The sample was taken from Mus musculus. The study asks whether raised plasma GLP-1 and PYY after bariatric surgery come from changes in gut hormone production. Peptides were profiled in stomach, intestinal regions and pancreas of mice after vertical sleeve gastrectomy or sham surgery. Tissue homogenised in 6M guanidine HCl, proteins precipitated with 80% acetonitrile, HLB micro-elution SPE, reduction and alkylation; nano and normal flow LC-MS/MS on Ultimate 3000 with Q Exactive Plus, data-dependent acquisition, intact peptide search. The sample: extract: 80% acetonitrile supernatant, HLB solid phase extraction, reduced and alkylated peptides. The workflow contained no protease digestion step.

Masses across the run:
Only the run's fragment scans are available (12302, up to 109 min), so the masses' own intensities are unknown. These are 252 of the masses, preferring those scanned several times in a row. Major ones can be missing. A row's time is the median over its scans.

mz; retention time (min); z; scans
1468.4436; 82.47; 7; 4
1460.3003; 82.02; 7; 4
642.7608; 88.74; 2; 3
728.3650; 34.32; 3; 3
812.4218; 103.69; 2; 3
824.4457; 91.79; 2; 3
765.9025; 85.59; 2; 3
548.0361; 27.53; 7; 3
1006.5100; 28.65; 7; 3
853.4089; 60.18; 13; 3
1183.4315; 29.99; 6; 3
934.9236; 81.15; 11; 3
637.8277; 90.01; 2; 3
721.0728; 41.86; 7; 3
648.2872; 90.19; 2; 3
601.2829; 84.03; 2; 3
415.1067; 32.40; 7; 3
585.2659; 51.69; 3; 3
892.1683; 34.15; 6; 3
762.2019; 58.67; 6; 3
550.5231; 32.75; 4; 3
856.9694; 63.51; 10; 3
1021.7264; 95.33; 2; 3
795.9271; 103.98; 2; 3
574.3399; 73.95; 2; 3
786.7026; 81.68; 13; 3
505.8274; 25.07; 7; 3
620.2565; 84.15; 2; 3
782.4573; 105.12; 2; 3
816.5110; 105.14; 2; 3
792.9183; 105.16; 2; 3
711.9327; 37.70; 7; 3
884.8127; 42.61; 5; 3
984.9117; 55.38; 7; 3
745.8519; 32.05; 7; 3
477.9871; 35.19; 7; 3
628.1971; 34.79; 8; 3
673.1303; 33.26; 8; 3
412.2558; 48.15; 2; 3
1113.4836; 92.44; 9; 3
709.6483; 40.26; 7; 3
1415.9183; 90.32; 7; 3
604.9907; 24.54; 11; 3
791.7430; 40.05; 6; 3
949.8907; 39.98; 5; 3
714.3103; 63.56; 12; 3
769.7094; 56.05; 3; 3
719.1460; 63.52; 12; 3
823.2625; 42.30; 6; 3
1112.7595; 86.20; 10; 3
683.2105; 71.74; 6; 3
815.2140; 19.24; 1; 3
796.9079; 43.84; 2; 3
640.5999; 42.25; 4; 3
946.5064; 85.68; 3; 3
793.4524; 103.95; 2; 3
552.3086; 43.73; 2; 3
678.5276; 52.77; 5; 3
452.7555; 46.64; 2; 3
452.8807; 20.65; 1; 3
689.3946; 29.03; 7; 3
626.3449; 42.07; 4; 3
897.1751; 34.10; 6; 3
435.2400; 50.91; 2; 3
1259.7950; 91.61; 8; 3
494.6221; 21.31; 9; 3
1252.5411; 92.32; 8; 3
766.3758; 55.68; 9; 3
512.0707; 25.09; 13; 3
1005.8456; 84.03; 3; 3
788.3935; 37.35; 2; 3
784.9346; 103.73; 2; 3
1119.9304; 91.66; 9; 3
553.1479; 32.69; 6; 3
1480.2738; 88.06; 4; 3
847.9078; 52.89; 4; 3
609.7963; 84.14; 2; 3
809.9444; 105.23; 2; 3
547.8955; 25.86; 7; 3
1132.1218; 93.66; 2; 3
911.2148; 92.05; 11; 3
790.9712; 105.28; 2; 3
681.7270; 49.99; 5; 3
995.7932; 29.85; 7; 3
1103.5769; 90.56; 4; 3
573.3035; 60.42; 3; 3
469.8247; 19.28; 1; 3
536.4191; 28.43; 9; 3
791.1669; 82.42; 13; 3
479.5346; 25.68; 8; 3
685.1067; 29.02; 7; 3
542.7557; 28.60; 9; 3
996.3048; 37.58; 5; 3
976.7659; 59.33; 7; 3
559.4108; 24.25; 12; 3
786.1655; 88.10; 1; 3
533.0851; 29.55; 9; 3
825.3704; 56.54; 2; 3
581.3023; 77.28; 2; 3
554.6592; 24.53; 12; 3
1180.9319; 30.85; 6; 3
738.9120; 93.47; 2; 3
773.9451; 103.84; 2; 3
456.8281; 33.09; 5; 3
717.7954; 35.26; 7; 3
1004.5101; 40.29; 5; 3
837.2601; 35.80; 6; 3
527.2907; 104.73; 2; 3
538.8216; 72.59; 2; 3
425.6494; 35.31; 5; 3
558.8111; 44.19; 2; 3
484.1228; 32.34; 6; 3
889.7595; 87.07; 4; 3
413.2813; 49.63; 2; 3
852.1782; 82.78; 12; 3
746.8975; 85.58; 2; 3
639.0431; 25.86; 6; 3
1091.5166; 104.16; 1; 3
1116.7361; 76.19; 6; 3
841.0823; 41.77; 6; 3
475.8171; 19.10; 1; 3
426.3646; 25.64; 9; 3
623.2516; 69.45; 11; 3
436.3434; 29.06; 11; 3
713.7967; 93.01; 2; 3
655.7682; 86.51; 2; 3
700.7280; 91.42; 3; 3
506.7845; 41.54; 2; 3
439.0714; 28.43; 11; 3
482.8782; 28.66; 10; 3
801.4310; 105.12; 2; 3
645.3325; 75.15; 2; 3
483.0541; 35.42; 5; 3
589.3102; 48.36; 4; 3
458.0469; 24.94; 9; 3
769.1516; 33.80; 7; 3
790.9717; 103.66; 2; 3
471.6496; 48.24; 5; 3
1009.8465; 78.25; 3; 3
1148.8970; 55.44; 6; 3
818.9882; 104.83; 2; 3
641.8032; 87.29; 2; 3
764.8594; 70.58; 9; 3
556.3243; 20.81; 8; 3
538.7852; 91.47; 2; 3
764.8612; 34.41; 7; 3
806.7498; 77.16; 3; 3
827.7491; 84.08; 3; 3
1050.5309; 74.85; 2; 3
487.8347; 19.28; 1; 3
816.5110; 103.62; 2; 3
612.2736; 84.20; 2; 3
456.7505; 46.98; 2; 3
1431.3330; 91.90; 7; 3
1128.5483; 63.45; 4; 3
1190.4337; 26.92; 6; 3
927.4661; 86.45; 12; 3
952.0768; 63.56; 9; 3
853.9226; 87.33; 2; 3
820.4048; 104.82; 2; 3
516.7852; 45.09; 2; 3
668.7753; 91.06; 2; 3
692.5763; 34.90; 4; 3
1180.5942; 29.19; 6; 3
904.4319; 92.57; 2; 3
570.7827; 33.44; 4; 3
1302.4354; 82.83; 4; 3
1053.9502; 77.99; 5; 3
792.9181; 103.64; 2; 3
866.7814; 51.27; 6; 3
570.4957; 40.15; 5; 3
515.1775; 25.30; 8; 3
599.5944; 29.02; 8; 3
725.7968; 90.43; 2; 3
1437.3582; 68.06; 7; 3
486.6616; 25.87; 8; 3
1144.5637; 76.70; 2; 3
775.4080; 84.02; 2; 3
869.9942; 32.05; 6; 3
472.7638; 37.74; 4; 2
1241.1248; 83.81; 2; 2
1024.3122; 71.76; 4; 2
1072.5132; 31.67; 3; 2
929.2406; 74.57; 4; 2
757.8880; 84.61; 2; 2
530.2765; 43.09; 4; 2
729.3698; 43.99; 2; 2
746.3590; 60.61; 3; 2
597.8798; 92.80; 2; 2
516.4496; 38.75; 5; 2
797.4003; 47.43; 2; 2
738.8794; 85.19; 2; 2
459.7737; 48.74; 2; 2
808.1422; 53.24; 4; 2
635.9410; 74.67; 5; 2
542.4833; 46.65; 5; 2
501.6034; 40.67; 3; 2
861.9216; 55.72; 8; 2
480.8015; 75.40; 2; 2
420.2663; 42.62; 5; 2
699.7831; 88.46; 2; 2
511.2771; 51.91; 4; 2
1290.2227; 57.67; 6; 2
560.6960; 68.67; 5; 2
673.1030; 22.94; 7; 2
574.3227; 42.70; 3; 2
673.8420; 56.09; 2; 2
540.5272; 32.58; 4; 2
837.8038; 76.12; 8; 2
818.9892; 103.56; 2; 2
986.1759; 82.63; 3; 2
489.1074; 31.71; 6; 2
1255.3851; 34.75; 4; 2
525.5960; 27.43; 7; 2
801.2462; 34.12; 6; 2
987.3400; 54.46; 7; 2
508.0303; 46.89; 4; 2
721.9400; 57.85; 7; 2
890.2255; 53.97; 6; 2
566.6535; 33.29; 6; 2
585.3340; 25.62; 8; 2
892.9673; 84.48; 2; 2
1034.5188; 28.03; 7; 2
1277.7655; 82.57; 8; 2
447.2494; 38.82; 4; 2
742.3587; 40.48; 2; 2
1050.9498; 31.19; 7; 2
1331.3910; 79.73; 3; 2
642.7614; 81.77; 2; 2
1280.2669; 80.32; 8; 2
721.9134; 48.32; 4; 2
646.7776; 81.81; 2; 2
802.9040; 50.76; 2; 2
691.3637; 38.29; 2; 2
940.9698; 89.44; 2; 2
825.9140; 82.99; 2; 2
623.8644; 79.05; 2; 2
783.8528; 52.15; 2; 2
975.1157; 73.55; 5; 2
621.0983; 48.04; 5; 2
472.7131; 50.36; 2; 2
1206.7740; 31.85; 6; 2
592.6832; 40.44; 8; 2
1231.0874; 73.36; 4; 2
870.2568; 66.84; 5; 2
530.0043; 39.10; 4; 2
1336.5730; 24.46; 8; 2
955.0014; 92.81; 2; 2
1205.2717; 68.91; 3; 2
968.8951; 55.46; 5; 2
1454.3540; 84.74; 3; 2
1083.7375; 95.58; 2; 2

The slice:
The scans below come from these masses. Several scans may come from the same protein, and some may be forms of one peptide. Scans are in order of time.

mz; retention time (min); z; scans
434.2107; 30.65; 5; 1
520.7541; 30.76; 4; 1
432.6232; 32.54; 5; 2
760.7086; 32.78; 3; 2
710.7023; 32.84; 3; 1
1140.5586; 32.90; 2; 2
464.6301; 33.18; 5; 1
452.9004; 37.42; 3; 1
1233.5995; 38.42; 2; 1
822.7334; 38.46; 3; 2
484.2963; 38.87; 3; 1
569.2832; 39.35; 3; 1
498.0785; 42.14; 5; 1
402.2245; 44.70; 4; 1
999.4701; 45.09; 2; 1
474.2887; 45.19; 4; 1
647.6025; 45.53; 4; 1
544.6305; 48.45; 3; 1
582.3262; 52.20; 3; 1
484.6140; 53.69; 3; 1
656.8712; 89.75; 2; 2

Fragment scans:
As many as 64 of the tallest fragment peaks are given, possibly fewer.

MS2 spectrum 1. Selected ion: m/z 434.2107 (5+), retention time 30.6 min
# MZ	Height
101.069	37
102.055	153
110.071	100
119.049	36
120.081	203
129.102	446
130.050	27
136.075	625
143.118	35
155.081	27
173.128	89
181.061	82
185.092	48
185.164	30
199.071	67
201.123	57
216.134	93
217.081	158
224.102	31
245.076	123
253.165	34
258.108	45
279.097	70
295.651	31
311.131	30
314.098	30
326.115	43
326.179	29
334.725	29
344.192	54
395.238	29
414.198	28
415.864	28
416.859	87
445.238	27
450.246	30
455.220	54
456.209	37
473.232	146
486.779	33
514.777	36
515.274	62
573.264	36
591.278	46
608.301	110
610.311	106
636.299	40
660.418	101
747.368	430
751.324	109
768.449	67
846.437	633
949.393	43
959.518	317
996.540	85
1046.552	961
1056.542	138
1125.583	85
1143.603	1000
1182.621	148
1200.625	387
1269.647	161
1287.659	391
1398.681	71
Assignments:
326.115  y2 +C(cam)F
610.311  y4 +RK
747.368  y5 +H
846.437  y6 +V
959.518  y7 +I
1046.552  y8 +S
1143.603  y9 +P
1200.625  y10 +G
1287.659  y11 +S
216.134  b2 +SK
344.192  b3 +Q
473.232  b4 +E
636.299  b5 +Y
751.324  b6 +D
514.777  y8-H2O²⁺
1125.583  y9-H2O
1182.621  y10-H2O
1269.647  y11-H2O
1398.681  y12-H2O
326.179  b3-H2O
455.220  b4-H2O
456.209  b4-NH3
949.393  b8-H2O
445.238  a4
608.301  a5
155.081  internal GP
173.128  internal SI-CO
185.092  internal PS
199.071  internal ES-H2O
201.123  internal SI
217.081  internal ES
245.076  internal DE
258.108  internal QE
279.097  internal YD
101.069  imm. Q
102.055  imm. E
110.071  imm. H
120.081  imm. F
136.075  imm. Y
Candidates:
1. SKQEYDESGPSIVHRKC(cam)F	98%

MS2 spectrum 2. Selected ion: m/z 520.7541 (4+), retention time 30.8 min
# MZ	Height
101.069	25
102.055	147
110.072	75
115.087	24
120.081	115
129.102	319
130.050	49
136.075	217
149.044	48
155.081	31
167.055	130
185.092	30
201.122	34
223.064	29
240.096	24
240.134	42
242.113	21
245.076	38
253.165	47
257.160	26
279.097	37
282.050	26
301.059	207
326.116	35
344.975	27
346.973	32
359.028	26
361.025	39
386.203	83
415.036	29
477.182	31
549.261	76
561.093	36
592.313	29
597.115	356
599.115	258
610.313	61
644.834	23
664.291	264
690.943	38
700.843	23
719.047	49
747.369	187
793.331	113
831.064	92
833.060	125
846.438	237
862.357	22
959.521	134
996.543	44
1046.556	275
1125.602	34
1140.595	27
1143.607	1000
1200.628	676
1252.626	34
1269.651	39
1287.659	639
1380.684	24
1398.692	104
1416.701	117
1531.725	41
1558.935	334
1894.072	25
Against scan 1, the neutral mass is about 87.03 Da lighter. Recurring here: that scan's y4, y5, y6, y7, y8, y9, y10 and y11. Shifted by that mass: scan 1's b3 to 257.160 (b2 here), b4 to 386.203 (b3 here), b5 to 549.261 (b4 here), b6 to 664.291 (b5 here).
Assignments:
326.116  y2 +C(cam)F
610.313  y4 +RK
747.369  y5 +H
846.438  y6 +V
959.521  y7 +I
1046.556  y8 +S
1143.607  y9 +P
1200.628  y10 +G
1287.659  y11 +S
1416.701  y12 +E
1531.725  y13 +D
257.160  b2 +KQ
386.203  b3 +E
549.261  b4 +Y
664.291  b5 +D
793.331  b6 +E
1125.602  y9-H2O
1269.651  y11-H2O
1398.692  y12-H2O
240.134  b2-NH3
120.081  b2-H2O²⁺
185.092  b3-NH3²⁺
862.357  b7-H2O
155.081  internal GP
201.122  internal SI
242.113  internal SGP
245.076  internal DE
279.097  internal YD
101.069  imm. Q
102.055  imm. E
110.072  imm. H
136.075  imm. Y
Candidates:
1. KQEYDESGPSIVHRKC(cam)F	99%

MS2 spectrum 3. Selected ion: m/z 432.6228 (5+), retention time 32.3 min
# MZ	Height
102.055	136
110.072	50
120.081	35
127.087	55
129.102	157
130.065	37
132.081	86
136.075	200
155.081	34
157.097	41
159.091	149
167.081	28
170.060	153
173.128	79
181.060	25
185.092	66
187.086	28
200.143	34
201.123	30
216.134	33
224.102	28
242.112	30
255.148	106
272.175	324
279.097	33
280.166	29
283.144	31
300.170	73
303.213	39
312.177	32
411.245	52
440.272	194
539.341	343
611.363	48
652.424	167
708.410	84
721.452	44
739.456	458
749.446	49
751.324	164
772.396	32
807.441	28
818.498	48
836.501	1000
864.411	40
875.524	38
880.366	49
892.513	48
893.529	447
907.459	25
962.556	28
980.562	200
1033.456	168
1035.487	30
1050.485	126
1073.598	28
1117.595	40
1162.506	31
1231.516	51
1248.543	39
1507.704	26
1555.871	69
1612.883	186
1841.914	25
Assignments:
303.213  y2 +RK
440.272  y3 +H
539.341  y4 +V
652.424  y5 +I
739.456  y6 +S
836.501  y7 +P
893.529  y8 +G
980.562  y9 +S
300.170  b2 +WI
772.396  b6
1050.485  b8 +YD
129.102  y1-H2O
721.452  y6-H2O
818.498  y7-H2O
875.524  y8-H2O
962.556  y9-H2O
1841.914  y16-H2O
1033.456  b8-NH3
1162.506  b9-NH3
1248.543  b10-H2O
272.175  a2
127.087  internal GP-CO
155.081  internal GP
157.097  internal PS-CO
167.081  internal PS-H2O
173.128  internal IS-CO
185.092  internal PS
201.123  internal IS
216.134  internal SK
224.102  internal SGP-H2O
242.112  internal SGP
279.097  internal YD
102.055  imm. E
110.072  imm. H
136.075  imm. Y
159.091  imm. W
Candidates:
1. WISKQEYDESGPSIVHRK	99%

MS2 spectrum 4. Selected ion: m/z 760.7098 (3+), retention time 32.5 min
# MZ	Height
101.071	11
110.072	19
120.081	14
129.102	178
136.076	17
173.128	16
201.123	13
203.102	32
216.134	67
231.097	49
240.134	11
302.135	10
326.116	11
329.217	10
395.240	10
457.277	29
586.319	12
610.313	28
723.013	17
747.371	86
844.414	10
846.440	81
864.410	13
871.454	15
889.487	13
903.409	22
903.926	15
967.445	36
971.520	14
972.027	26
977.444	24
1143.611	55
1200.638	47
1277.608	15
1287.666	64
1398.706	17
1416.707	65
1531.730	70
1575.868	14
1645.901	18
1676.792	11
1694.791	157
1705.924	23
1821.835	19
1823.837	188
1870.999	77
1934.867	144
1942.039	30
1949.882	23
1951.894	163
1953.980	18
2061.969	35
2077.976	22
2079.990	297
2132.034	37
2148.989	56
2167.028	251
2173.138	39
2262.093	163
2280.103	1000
Relative to scan 1, this peptide measures about 113.09 Da heavier. The peaks in common include that scan's y2, y4, y5, y6, y9, y10 and y11. Shifted by that mass: scan 1's b2 to 329.217 (b3 here), b3 to 457.277 (b4 here), b4 to 586.319 (b5 here), b6 to 864.410 (b7 here).
Assignments:
326.116  y2 +C(cam)F
610.313  y4 +RK
747.371  y5 +H
846.440  y6 +V
1143.611  y9 +PSI
1200.638  y10 +G
1287.666  y11 +S
1416.707  y12 +E
1531.730  y13 +D
1694.791  y14 +Y
1823.837  y15 +E
1951.894  y16 +Q
2079.990  y17 +K
2167.028  y18 +S
723.013  y18³⁺
201.123  b2 +IS
329.217  b3 +K
457.277  b4 +Q
586.319  b5 +E
864.410  b7 +YD
1398.706  y12-H2O
1676.792  y14-H2O
903.409  y15-H2O²⁺
1934.867  y16-NH3
967.445  y16-H2O²⁺
2061.969  y17-H2O
173.128  a2
2280.103  prec
216.134  internal SK
101.071  imm. Q
110.072  imm. H
120.081  imm. F
136.076  imm. Y
Candidates:
1. ISKQEYDESGPSIVHRKC(cam)F	99%

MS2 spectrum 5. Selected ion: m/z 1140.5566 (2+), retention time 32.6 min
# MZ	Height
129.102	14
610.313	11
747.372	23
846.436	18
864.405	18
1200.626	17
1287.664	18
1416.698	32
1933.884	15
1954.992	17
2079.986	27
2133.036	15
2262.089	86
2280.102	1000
Same neutral mass as scan 4, in a different charge state and at about the same time. Shared peaks include that scan's b7, y4, y5, y6, y10, y11, y12 and y17.
Assignments:
610.313  y4
747.372  y5 +H
846.436  y6 +V
1200.626  y10
1287.664  y11 +S
1416.698  y12 +E
2079.986  y17
864.405  b7
1954.992  b17
1933.884  y16-H2O
2280.102  prec
Candidates:
1. ISKQEYDESGPSIVHRKC(cam)F	90%

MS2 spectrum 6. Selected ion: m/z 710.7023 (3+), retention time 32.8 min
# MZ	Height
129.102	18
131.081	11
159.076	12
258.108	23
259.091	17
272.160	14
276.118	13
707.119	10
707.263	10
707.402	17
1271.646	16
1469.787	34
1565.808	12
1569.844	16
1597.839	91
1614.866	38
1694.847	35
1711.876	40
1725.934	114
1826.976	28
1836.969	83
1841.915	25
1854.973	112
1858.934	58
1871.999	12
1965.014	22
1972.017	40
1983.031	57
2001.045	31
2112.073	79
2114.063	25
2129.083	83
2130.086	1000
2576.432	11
Assignments:
276.118  y2 +QE
1711.876  y15
1858.934  y16 +F
1972.017  y17 +I
159.076  b2 +SA
272.160  b3 +I
1271.646  b12
1469.787  b14 +VV
1597.839  b15 +Q
1725.934  b16 +K
1854.973  b17 +E
1983.031  b18 +Q
258.108  y2-H2O
259.091  y2-NH3
1694.847  y15-NH3
1841.915  y16-NH3
1836.969  b17-H2O
1965.014  b18-H2O
131.081  a2
1569.844  a15
1826.976  a17
2130.086  prec
Candidates:
1. SAIFGGARPREEVVQKEQE	99%

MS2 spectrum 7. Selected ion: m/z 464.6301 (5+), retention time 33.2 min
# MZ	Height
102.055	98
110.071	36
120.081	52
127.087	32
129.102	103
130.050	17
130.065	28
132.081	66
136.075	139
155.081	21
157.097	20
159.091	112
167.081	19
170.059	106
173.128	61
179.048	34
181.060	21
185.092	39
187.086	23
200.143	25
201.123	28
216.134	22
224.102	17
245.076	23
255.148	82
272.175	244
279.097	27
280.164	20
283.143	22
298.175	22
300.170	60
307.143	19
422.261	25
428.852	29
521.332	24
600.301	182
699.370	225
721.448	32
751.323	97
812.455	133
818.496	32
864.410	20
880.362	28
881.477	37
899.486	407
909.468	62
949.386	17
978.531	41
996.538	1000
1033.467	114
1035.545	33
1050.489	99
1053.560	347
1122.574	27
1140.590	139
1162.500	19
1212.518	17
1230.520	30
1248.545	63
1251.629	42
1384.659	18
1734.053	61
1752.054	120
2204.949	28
Compared with scan 3, the neutral mass is about 160.04 Da heavier. Shared peaks include scan 3's b2 and b8. Moved by the same mass: that scan's y3 to 600.301 (y4 here), y4 to 699.370 (y5 here), y5 to 812.455 (y6 here), y6 to 899.486 (y7 here), y7 to 996.538 (y8 here).
Assignments:
179.048  y1 +C(cam)
307.143  y2 +K
600.301  y4 +HR
699.370  y5 +V
812.455  y6 +I
899.486  y7 +S
996.538  y8 +P
1053.560  y9 +G
1140.590  y10 +S
1384.659  y12 +DE
300.170  b2 +WI
1050.489  b8
881.477  y7-H2O
978.531  y8-H2O
1035.545  y9-H2O
1122.574  y10-H2O
1251.629  y11-H2O
1033.467  b8-NH3
1162.500  b9-NH3
1248.545  b10-H2O
272.175  a2
127.087  internal GP-CO
155.081  internal GP
157.097  internal PS-CO
167.081  internal PS-H2O
173.128  internal IS-CO
185.092  internal PS
201.123  internal IS
216.134  internal SK
245.076  internal DE
279.097  internal YD
280.164  internal PSI-H2O
298.175  internal PSI
422.261  internal HRK
521.332  internal VHRK
102.055  imm. E
110.071  imm. H
136.075  imm. Y
159.091  imm. W
Candidates:
1. WISKQEYDESGPSIVHRKC(cam)	99%

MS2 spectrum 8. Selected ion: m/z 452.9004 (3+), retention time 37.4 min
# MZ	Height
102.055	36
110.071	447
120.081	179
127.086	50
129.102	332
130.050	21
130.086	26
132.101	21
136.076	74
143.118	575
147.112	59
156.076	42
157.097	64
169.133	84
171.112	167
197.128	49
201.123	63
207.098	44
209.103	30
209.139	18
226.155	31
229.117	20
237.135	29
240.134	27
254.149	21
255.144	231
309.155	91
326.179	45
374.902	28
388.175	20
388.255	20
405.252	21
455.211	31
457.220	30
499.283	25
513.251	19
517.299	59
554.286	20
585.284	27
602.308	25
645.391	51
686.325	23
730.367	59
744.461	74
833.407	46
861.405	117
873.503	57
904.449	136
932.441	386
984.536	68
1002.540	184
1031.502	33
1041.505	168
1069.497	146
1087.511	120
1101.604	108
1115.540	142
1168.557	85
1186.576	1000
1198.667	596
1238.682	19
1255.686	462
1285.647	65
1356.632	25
Assignments:
255.144  y2 +HV
326.179  y3 +A
457.220  y4 +M
229.117  y4²⁺
585.284  y5 +Q
686.325  y6 +T
1115.540  y9 +C(cam)RL
1186.576  y10 +A
1285.647  y11 +V
171.112  b2 +AV
1031.502  b9
237.135  y2-H2O
1168.557  y10-H2O
143.118  a2
388.175  internal AC(cam)R
110.071  imm. H
Candidates:
1. AVAC(cam)RLTQMAHV	99%
Another precursor seems to contribute: VGPVEEVKELQK (3+, m/z 452.26): y1 147.112, b2 157.097, b3 254.149, y3 388.255, y4 517.299, y5 645.391, y6 744.461, y7 873.503, y8 1002.540, y9 1101.604, y10 1198.667, y11 1255.686

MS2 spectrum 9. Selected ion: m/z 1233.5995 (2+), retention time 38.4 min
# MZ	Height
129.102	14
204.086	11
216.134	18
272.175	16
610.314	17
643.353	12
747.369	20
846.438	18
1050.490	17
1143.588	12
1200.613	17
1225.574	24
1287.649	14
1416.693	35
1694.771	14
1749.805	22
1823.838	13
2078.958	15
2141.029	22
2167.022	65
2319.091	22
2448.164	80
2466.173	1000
Relative to scan 7, the neutral mass is about 147.07 Da heavier. Shared peaks include scan 7's b8. Moved by the same mass: that scan's y4 to 747.369 (y5 here), y5 to 846.438 (y6 here), y8 to 1143.588 (y9 here), y9 to 1200.613 (y10 here), y10 to 1287.649 (y11 here).
Assignments:
610.314  y4
747.369  y5 +H
846.438  y6 +V
1143.588  y9 +PSI
1200.613  y10 +G
1287.649  y11 +S
1416.693  y12 +E
1694.771  y14 +YD
1823.838  y15 +E
2167.022  y18 +SKQ
643.353  b5
1050.490  b8 +EYD
272.175  a2
2466.173  prec
Candidates:
1. WISKQEYDESGPSIVHRKC(cam)F	99%

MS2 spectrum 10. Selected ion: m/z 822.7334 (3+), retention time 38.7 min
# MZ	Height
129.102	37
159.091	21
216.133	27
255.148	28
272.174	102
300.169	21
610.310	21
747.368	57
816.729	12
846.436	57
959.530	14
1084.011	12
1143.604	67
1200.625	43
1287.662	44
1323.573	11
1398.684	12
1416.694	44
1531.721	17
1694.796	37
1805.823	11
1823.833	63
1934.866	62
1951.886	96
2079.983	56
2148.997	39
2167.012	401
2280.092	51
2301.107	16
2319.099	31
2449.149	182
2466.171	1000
The same neutral mass as scan 9, at another charge and at about the same time. Recurring here: scan 9's y6, y9, y10, y11, y12, y14, y15 and y18.
Assignments:
610.310  y4
747.368  y5 +H
846.436  y6 +V
1143.604  y9 +PSI
1200.625  y10 +G
1287.662  y11 +S
1416.694  y12 +E
1531.721  y13 +D
1694.796  y14 +Y
1823.833  y15 +E
1951.886  y16 +Q
2079.983  y17 +K
2167.012  y18 +S
1084.011  y18²⁺
2280.092  y19 +I
300.169  b2 +WI
1323.573  b11
2301.107  b19
1398.684  y12-H2O
1805.823  y15-H2O
1934.866  y16-NH3
2148.997  y18-H2O
272.174  a2
816.729  prec-H2O³⁺
2466.171  prec
216.133  internal SK
159.091  imm. W
Candidates:
1. WISKQEYDESGPSIVHRKC(cam)F	99%

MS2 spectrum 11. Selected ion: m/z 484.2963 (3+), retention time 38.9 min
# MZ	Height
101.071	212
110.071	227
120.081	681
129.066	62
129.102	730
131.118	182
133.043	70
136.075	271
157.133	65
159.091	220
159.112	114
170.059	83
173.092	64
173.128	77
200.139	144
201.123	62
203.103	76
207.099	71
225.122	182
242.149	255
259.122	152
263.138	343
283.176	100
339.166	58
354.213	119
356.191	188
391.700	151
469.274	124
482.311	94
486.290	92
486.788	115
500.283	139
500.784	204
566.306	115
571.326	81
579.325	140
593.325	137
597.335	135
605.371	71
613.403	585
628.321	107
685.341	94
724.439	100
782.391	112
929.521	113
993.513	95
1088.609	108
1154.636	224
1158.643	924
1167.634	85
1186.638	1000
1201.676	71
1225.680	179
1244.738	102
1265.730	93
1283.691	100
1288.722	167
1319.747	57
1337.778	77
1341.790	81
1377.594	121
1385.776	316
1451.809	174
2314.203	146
Assignments:
613.403  y6
605.371  y11²⁺
1337.778  y12 +Q
242.149  b2 +LQ
356.191  b3 +N
469.274  b4 +L
597.335  b5 +Q
724.439  y7-NH3
225.122  b2-NH3
339.166  b3-NH3
579.325  b5-H2O
101.071  imm. Q
Candidates:
1. LQNLQLQPGKAKL	99%

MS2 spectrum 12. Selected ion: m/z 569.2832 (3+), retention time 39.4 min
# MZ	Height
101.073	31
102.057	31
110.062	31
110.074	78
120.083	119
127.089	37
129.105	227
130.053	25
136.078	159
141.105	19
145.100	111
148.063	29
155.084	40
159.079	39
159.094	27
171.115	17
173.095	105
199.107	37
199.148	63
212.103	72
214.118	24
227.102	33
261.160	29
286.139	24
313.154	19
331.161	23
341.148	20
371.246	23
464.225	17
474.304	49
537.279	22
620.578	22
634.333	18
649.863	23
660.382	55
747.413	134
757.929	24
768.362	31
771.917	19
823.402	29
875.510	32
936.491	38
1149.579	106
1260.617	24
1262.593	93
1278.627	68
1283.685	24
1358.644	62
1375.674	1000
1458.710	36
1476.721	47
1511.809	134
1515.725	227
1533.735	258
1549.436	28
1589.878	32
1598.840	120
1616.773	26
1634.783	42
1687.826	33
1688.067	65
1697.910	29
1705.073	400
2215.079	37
Assignments:
474.304  y4
660.382  y5 +W
747.413  y6 +S
875.510  y7 +K
1149.579  y9 +NC(cam)
1278.627  y10 +E
1375.674  y11 +P
1476.721  y12 +T
1533.735  y13 +G
1634.783  y14 +T
173.095  b2 +AT
331.161  b4 +GT
1260.617  y10-H2O
1358.644  y11-NH3
1458.710  y12-H2O
1515.725  y13-H2O
1616.773  y14-H2O
155.084  b2-H2O
212.103  b3-H2O
313.154  b4-H2O
145.100  a2
199.107  internal TP
227.102  internal PE
159.094  imm. W
Candidates:
1. ATGTPENC(cam)KSWSVRI	99%

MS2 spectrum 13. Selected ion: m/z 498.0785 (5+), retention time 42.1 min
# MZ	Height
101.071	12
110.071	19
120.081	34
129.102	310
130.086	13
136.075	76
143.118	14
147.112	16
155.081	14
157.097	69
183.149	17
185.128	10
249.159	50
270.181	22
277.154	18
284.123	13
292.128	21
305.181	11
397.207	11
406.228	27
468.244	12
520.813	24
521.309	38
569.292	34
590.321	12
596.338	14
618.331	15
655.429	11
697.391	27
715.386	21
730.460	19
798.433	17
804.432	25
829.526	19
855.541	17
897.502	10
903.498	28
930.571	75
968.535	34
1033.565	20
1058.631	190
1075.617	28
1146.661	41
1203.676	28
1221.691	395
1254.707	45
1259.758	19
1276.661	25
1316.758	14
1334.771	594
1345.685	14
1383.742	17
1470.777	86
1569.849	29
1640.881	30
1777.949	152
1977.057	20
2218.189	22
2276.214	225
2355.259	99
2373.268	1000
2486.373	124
Assignments:
147.112  y1 +K
305.181  y3 +SA
406.228  y4 +T
569.292  y5 +Y
697.391  y6 +K
798.433  y7 +T
897.502  y8 +V
968.535  y9 +A
1254.707  y12 +GTK
1383.742  y13 +E
1470.777  y14 +S
1569.849  y15 +V
1640.881  y16 +A
1777.949  y17 +H
1977.057  y19 +AK
2276.214  y22 +GEL
2373.268  y23 +P
397.207  b4
129.102  y1-H2O
130.086  y1-NH3
2355.259  y23-H2O
183.149  a2
155.081  internal PG
185.128  internal LA
284.123  internal PGE
468.244  internal PGELA
596.338  internal PGELAK
110.071  imm. H
136.075  imm. Y
Candidates:
1. LPGELAKHAVSEGTKAVTKYTSAK	99%
Another precursor seems to contribute: GVLYQTVSRKVALG (3+, m/z 497.63): b2 157.097, b3 270.181, y7 730.460, y8 829.526, y9 930.571, y10 1058.631, y11 1221.691, y12 1334.771

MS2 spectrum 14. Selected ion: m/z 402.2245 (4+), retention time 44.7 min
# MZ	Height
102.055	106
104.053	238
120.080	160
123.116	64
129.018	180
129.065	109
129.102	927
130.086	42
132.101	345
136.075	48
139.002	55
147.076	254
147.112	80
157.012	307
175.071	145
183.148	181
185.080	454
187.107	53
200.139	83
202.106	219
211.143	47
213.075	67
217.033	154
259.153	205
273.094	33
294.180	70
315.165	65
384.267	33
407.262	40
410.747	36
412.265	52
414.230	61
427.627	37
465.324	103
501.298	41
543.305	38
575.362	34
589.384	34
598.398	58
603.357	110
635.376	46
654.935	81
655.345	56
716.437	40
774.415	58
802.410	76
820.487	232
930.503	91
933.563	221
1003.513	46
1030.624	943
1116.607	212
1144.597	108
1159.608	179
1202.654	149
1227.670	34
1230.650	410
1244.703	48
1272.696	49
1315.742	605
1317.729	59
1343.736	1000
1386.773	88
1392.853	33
Assignments:
132.101  y1 +L
603.357  y5
200.139  b2 +AK
315.165  b3 +D
414.230  b4 +V
1003.513  b10
1159.608  b11 +R
1230.650  b12 +A
1343.736  b13 +L
1202.654  a12
1315.742  a13
412.265  internal ARAL
104.053  imm. M
120.080  imm. F
Candidates:
1. AKDVKFGADARALML	99%

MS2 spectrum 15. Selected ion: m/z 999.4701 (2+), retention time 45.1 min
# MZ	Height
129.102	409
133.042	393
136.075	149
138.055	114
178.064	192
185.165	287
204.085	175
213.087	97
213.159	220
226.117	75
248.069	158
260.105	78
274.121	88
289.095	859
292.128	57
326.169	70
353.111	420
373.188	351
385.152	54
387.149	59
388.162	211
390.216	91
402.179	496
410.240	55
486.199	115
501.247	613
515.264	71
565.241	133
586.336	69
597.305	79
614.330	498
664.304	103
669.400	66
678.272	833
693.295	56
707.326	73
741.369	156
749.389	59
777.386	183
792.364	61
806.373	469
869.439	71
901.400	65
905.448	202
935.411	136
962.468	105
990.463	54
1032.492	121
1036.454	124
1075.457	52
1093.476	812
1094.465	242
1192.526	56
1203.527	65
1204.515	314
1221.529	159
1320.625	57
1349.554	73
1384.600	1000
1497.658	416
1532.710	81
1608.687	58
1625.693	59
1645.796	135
Assignments:
353.111  y3 +C(cam)SS
678.272  y6 +PDI
806.373  y7 +K
935.411  y8 +E
1036.454  y9 +T
1093.476  y10 +G
1221.529  y11 +Q
1384.600  y12 +Y
213.159  b2 +IV
373.188  b3 +C(cam)
501.247  b4 +Q
614.330  b5 +L
777.386  b6 +Y
905.448  b7 +Q
962.468  b8 +G
1645.796  b14
1075.457  y10-H2O
1203.527  y11-H2O
1204.515  y11-NH3
597.305  b5-NH3
185.165  a2
586.336  a5
990.463  prec-H2O²⁺
213.087  internal PD
248.069  internal C(cam)S
260.105  internal VC(cam)
274.121  internal IC(cam)
289.095  internal C(cam)Q
292.128  internal YQ
326.169  internal PDI
388.162  internal VC(cam)Q
402.179  internal C(cam)QL
486.199  internal PDIC(cam)
565.241  internal C(cam)QLY
133.042  imm. C(cam)
136.075  imm. Y
Candidates:
1. IVC(cam)QLYQGTEKPDIC(cam)SS	99%

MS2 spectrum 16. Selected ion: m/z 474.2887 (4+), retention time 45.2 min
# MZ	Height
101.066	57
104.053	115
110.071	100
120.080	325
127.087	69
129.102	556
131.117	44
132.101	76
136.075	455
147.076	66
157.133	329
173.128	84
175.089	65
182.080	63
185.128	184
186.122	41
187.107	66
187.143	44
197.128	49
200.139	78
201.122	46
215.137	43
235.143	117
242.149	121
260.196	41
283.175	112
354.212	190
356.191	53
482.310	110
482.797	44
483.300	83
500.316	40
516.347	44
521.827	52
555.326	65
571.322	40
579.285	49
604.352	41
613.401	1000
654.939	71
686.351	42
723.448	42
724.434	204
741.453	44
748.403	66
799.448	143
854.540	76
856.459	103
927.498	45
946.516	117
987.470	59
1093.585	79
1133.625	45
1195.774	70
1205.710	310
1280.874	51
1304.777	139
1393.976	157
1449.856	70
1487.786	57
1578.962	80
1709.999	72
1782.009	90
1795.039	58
Assignments:
132.101  y1 +L
260.196  y2 +K
516.347  y5 +GKA
613.401  y6 +P
741.453  y7 +Q
854.540  y8 +L
1578.962  y14
1709.999  y15 +M
185.128  b2 +LA
799.448  b7
724.434  y7-NH3
157.133  a2
283.175  internal PGK
354.212  internal PGKA
356.191  internal LQN
482.310  internal PGKAK
104.053  imm. M
Candidates:
1. LAMKLQNLQLQPGKAKL	99%

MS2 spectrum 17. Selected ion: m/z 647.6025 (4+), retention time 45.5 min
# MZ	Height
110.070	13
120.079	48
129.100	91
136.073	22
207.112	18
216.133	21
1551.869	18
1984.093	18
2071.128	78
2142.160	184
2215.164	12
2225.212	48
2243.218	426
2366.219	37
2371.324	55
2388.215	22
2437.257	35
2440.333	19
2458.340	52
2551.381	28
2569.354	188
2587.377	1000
Assignments:
1984.093  y17
2071.128  y18 +S
2142.160  y19 +A
2243.218  y20 +T
2371.324  y21 +K
2458.340  y22 +S
2440.333  b22
1551.869  y13-NH3
2225.212  y20-H2O
2587.377  prec
Candidates:
1. (ac)-SSKTASTNSIAQARRTVQQLRLE	90%

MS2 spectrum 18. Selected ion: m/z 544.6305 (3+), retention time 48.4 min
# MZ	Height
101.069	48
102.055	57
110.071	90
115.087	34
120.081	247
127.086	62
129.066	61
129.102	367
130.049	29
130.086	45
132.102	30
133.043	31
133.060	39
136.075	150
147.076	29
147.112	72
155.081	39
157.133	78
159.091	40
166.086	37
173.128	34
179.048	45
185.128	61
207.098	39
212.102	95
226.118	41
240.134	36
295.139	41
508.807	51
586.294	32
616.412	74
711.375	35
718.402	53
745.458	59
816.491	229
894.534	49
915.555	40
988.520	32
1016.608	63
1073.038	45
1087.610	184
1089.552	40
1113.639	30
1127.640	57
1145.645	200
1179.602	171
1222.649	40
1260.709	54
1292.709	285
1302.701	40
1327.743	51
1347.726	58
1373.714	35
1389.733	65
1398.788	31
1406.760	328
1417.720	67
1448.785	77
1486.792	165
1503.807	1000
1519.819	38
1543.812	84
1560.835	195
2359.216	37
Assignments:
147.112  y1 +K
616.412  y5
745.458  y6 +E
816.491  y7 +A
915.555  y8 +V
1016.608  y9 +T
508.807  y9²⁺
1145.645  y10 +E
1292.709  y11 +F
1406.760  y12 +N
1503.807  y13 +P
1560.835  y14 +G
129.066  b2 +AG
226.118  b3 +P
129.102  y1-H2O
130.086  y1-NH3
1127.640  y10-H2O
1389.733  y12-NH3
1486.792  y13-NH3
1543.812  y14-NH3
127.086  internal GP-CO
155.081  internal GP
212.102  internal PN
102.055  imm. E
120.081  imm. F
Candidates:
1. AGPNFETVAESRLLK	99%

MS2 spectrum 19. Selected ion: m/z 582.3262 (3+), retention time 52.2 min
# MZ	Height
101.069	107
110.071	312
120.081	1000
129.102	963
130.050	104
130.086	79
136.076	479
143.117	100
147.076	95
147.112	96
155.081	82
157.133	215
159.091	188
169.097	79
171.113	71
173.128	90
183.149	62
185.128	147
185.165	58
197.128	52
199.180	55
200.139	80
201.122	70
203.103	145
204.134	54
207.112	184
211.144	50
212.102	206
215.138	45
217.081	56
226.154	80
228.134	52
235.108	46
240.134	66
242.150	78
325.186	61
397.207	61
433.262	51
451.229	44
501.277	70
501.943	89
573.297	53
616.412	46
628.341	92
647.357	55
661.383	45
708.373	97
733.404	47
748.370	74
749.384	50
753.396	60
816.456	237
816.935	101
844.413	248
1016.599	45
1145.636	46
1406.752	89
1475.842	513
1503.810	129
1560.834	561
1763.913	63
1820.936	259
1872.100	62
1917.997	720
Compared with scan 18, the neutral mass is about 113.09 Da heavier. Shared peaks include scan 18's y1, y5, y9, y10, y12, y13 and y14. Moved by the same mass: that scan's b2 to 242.150 (b3 here).
Assignments:
147.112  y1 +K
616.412  y5
1016.599  y9
1145.636  y10 +E
1406.752  y12 +NF
1503.810  y13 +P
501.943  y13³⁺
1560.834  y14 +G
185.128  b2 +LA
242.150  b3 +G
129.102  y1-H2O
130.086  y1-NH3
157.133  a2
120.081  imm. F
Candidates:
1. LAGPNFETVAESRLLK	99%

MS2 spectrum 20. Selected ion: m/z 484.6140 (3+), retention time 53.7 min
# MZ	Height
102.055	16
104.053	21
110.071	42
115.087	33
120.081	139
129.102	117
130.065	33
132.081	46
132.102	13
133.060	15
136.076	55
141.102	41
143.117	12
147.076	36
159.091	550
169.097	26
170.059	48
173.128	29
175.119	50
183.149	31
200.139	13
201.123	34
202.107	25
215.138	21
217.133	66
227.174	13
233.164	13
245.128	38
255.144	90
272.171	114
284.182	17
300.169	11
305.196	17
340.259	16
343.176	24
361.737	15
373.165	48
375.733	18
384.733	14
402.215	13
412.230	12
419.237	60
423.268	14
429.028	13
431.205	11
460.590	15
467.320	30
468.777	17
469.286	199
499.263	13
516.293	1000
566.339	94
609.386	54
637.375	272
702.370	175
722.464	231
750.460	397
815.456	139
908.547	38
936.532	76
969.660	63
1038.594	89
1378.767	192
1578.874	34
Assignments:
175.119  y1 +R
272.171  y2 +P
419.237  y3 +F
516.293  y4 +P
702.370  y5 +W
815.456  y6 +L
469.286  b4
566.339  b5 +P
637.375  b6 +A
750.460  b7 +L
375.733  b7²⁺
936.532  b8 +W
468.777  b8²⁺
255.144  y2-NH3
402.215  y3-NH3
499.263  y4-NH3
343.176  y5-NH3²⁺
722.464  a7
908.547  a8
141.102  internal PA-CO
169.097  internal PA
217.133  internal PF-CO
245.128  internal PF
300.169  internal LW
431.205  internal WPF
120.081  imm. F
159.091  imm. W
Candidates:
1. ARLQPALWPFPR	99%

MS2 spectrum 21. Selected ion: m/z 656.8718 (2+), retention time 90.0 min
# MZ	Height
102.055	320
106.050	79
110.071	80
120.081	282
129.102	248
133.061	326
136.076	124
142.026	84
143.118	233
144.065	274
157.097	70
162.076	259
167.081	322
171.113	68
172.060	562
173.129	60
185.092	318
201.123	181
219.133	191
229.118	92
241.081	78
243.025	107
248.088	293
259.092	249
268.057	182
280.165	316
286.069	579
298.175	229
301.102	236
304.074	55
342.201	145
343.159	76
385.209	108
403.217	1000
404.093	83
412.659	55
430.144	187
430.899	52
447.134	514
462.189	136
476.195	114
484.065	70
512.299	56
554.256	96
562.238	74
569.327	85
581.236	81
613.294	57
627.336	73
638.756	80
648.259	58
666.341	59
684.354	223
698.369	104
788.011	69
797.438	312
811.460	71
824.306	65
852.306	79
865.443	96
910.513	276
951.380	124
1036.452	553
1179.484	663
Assignments:
106.050  y1 +S
219.133  y2 +L
403.217  y4 +PS
171.113  b2 +AV
343.159  b4 +GD
569.327  b6 +LL
684.354  b7 +D
797.438  b8 +L
910.513  b9 +I
201.123  y2-H2O
385.209  y4-H2O
666.341  b7-H2O
143.118  a2
280.165  internal IPS-H2O
298.175  internal IPS
342.201  internal DLL
Candidates:
1. AVGDLLDLIPSLS	99%

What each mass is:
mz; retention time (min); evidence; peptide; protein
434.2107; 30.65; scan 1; SKQEYDESGPSIVHRKC(cam)F; Actb (or a close relative)
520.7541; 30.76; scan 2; KQEYDESGPSIVHRKC(cam)F; Actb (or a close relative)
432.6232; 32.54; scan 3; WISKQEYDESGPSIVHRK; Actb (or a close relative)
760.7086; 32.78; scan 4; ISKQEYDESGPSIVHRKC(cam)F; Actb (or a close relative)
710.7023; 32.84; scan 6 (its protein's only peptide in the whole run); SAIFGGARPREEVVQKEQE; Eif4h (rests on one peptide)
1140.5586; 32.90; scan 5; ISKQEYDESGPSIVHRKC(cam)F; Actb (or a close relative)
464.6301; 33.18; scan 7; WISKQEYDESGPSIVHRKC(cam); Actb (or a close relative)
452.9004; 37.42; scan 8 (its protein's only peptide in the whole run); AVAC(cam)RLTQMAHV; Hk3 (rests on one peptide)
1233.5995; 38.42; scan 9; WISKQEYDESGPSIVHRKC(cam)F; Actb (or a close relative)
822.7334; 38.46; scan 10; WISKQEYDESGPSIVHRKC(cam)F; Actb (or a close relative)
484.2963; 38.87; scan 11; LQNLQLQPGKAKL; Scp2
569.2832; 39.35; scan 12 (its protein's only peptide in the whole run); ATGTPENC(cam)KSWSVRI; Xdh (rests on one peptide)
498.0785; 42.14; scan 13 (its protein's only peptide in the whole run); LPGELAKHAVSEGTKAVTKYTSAK; H2bc12 (or a close relative) (rests on one peptide)
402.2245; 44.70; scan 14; AKDVKFGADARALML; Hspd1
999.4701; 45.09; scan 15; IVC(cam)QLYQGTEKPDIC(cam)SS; Ifi30
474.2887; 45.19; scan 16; LAMKLQNLQLQPGKAKL; Scp2
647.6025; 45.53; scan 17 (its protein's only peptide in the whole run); (ac)-SSKTASTNSIAQARRTVQQLRLE; Gng12 (rests on one peptide)
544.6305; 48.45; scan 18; AGPNFETVAESRLLK; Pnp
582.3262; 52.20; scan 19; LAGPNFETVAESRLLK; Pnp
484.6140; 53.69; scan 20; ARLQPALWPFPR; Hexb
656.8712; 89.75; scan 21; AVGDLLDLIPSLS; Plbd1

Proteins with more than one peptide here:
- Scans 1, 2, 3, 4, 5, 7, 9 and 10: 6 peptides of Actin, cytoplasmic 1 (Actb, P60710). These scans cover residues 356-375 of its 375 residues. Each could also come from a close relative.
- Scans 11 and 16: 2 peptides of Sterol carrier protein 2 (Scp2, P32020). These scans cover residues 531-547 of its 547 residues.
- Scans 18 and 19: 2 peptides of Purine nucleoside phosphorylase (Pnp, P23492). These scans cover residues 195-210 of its 289 residues.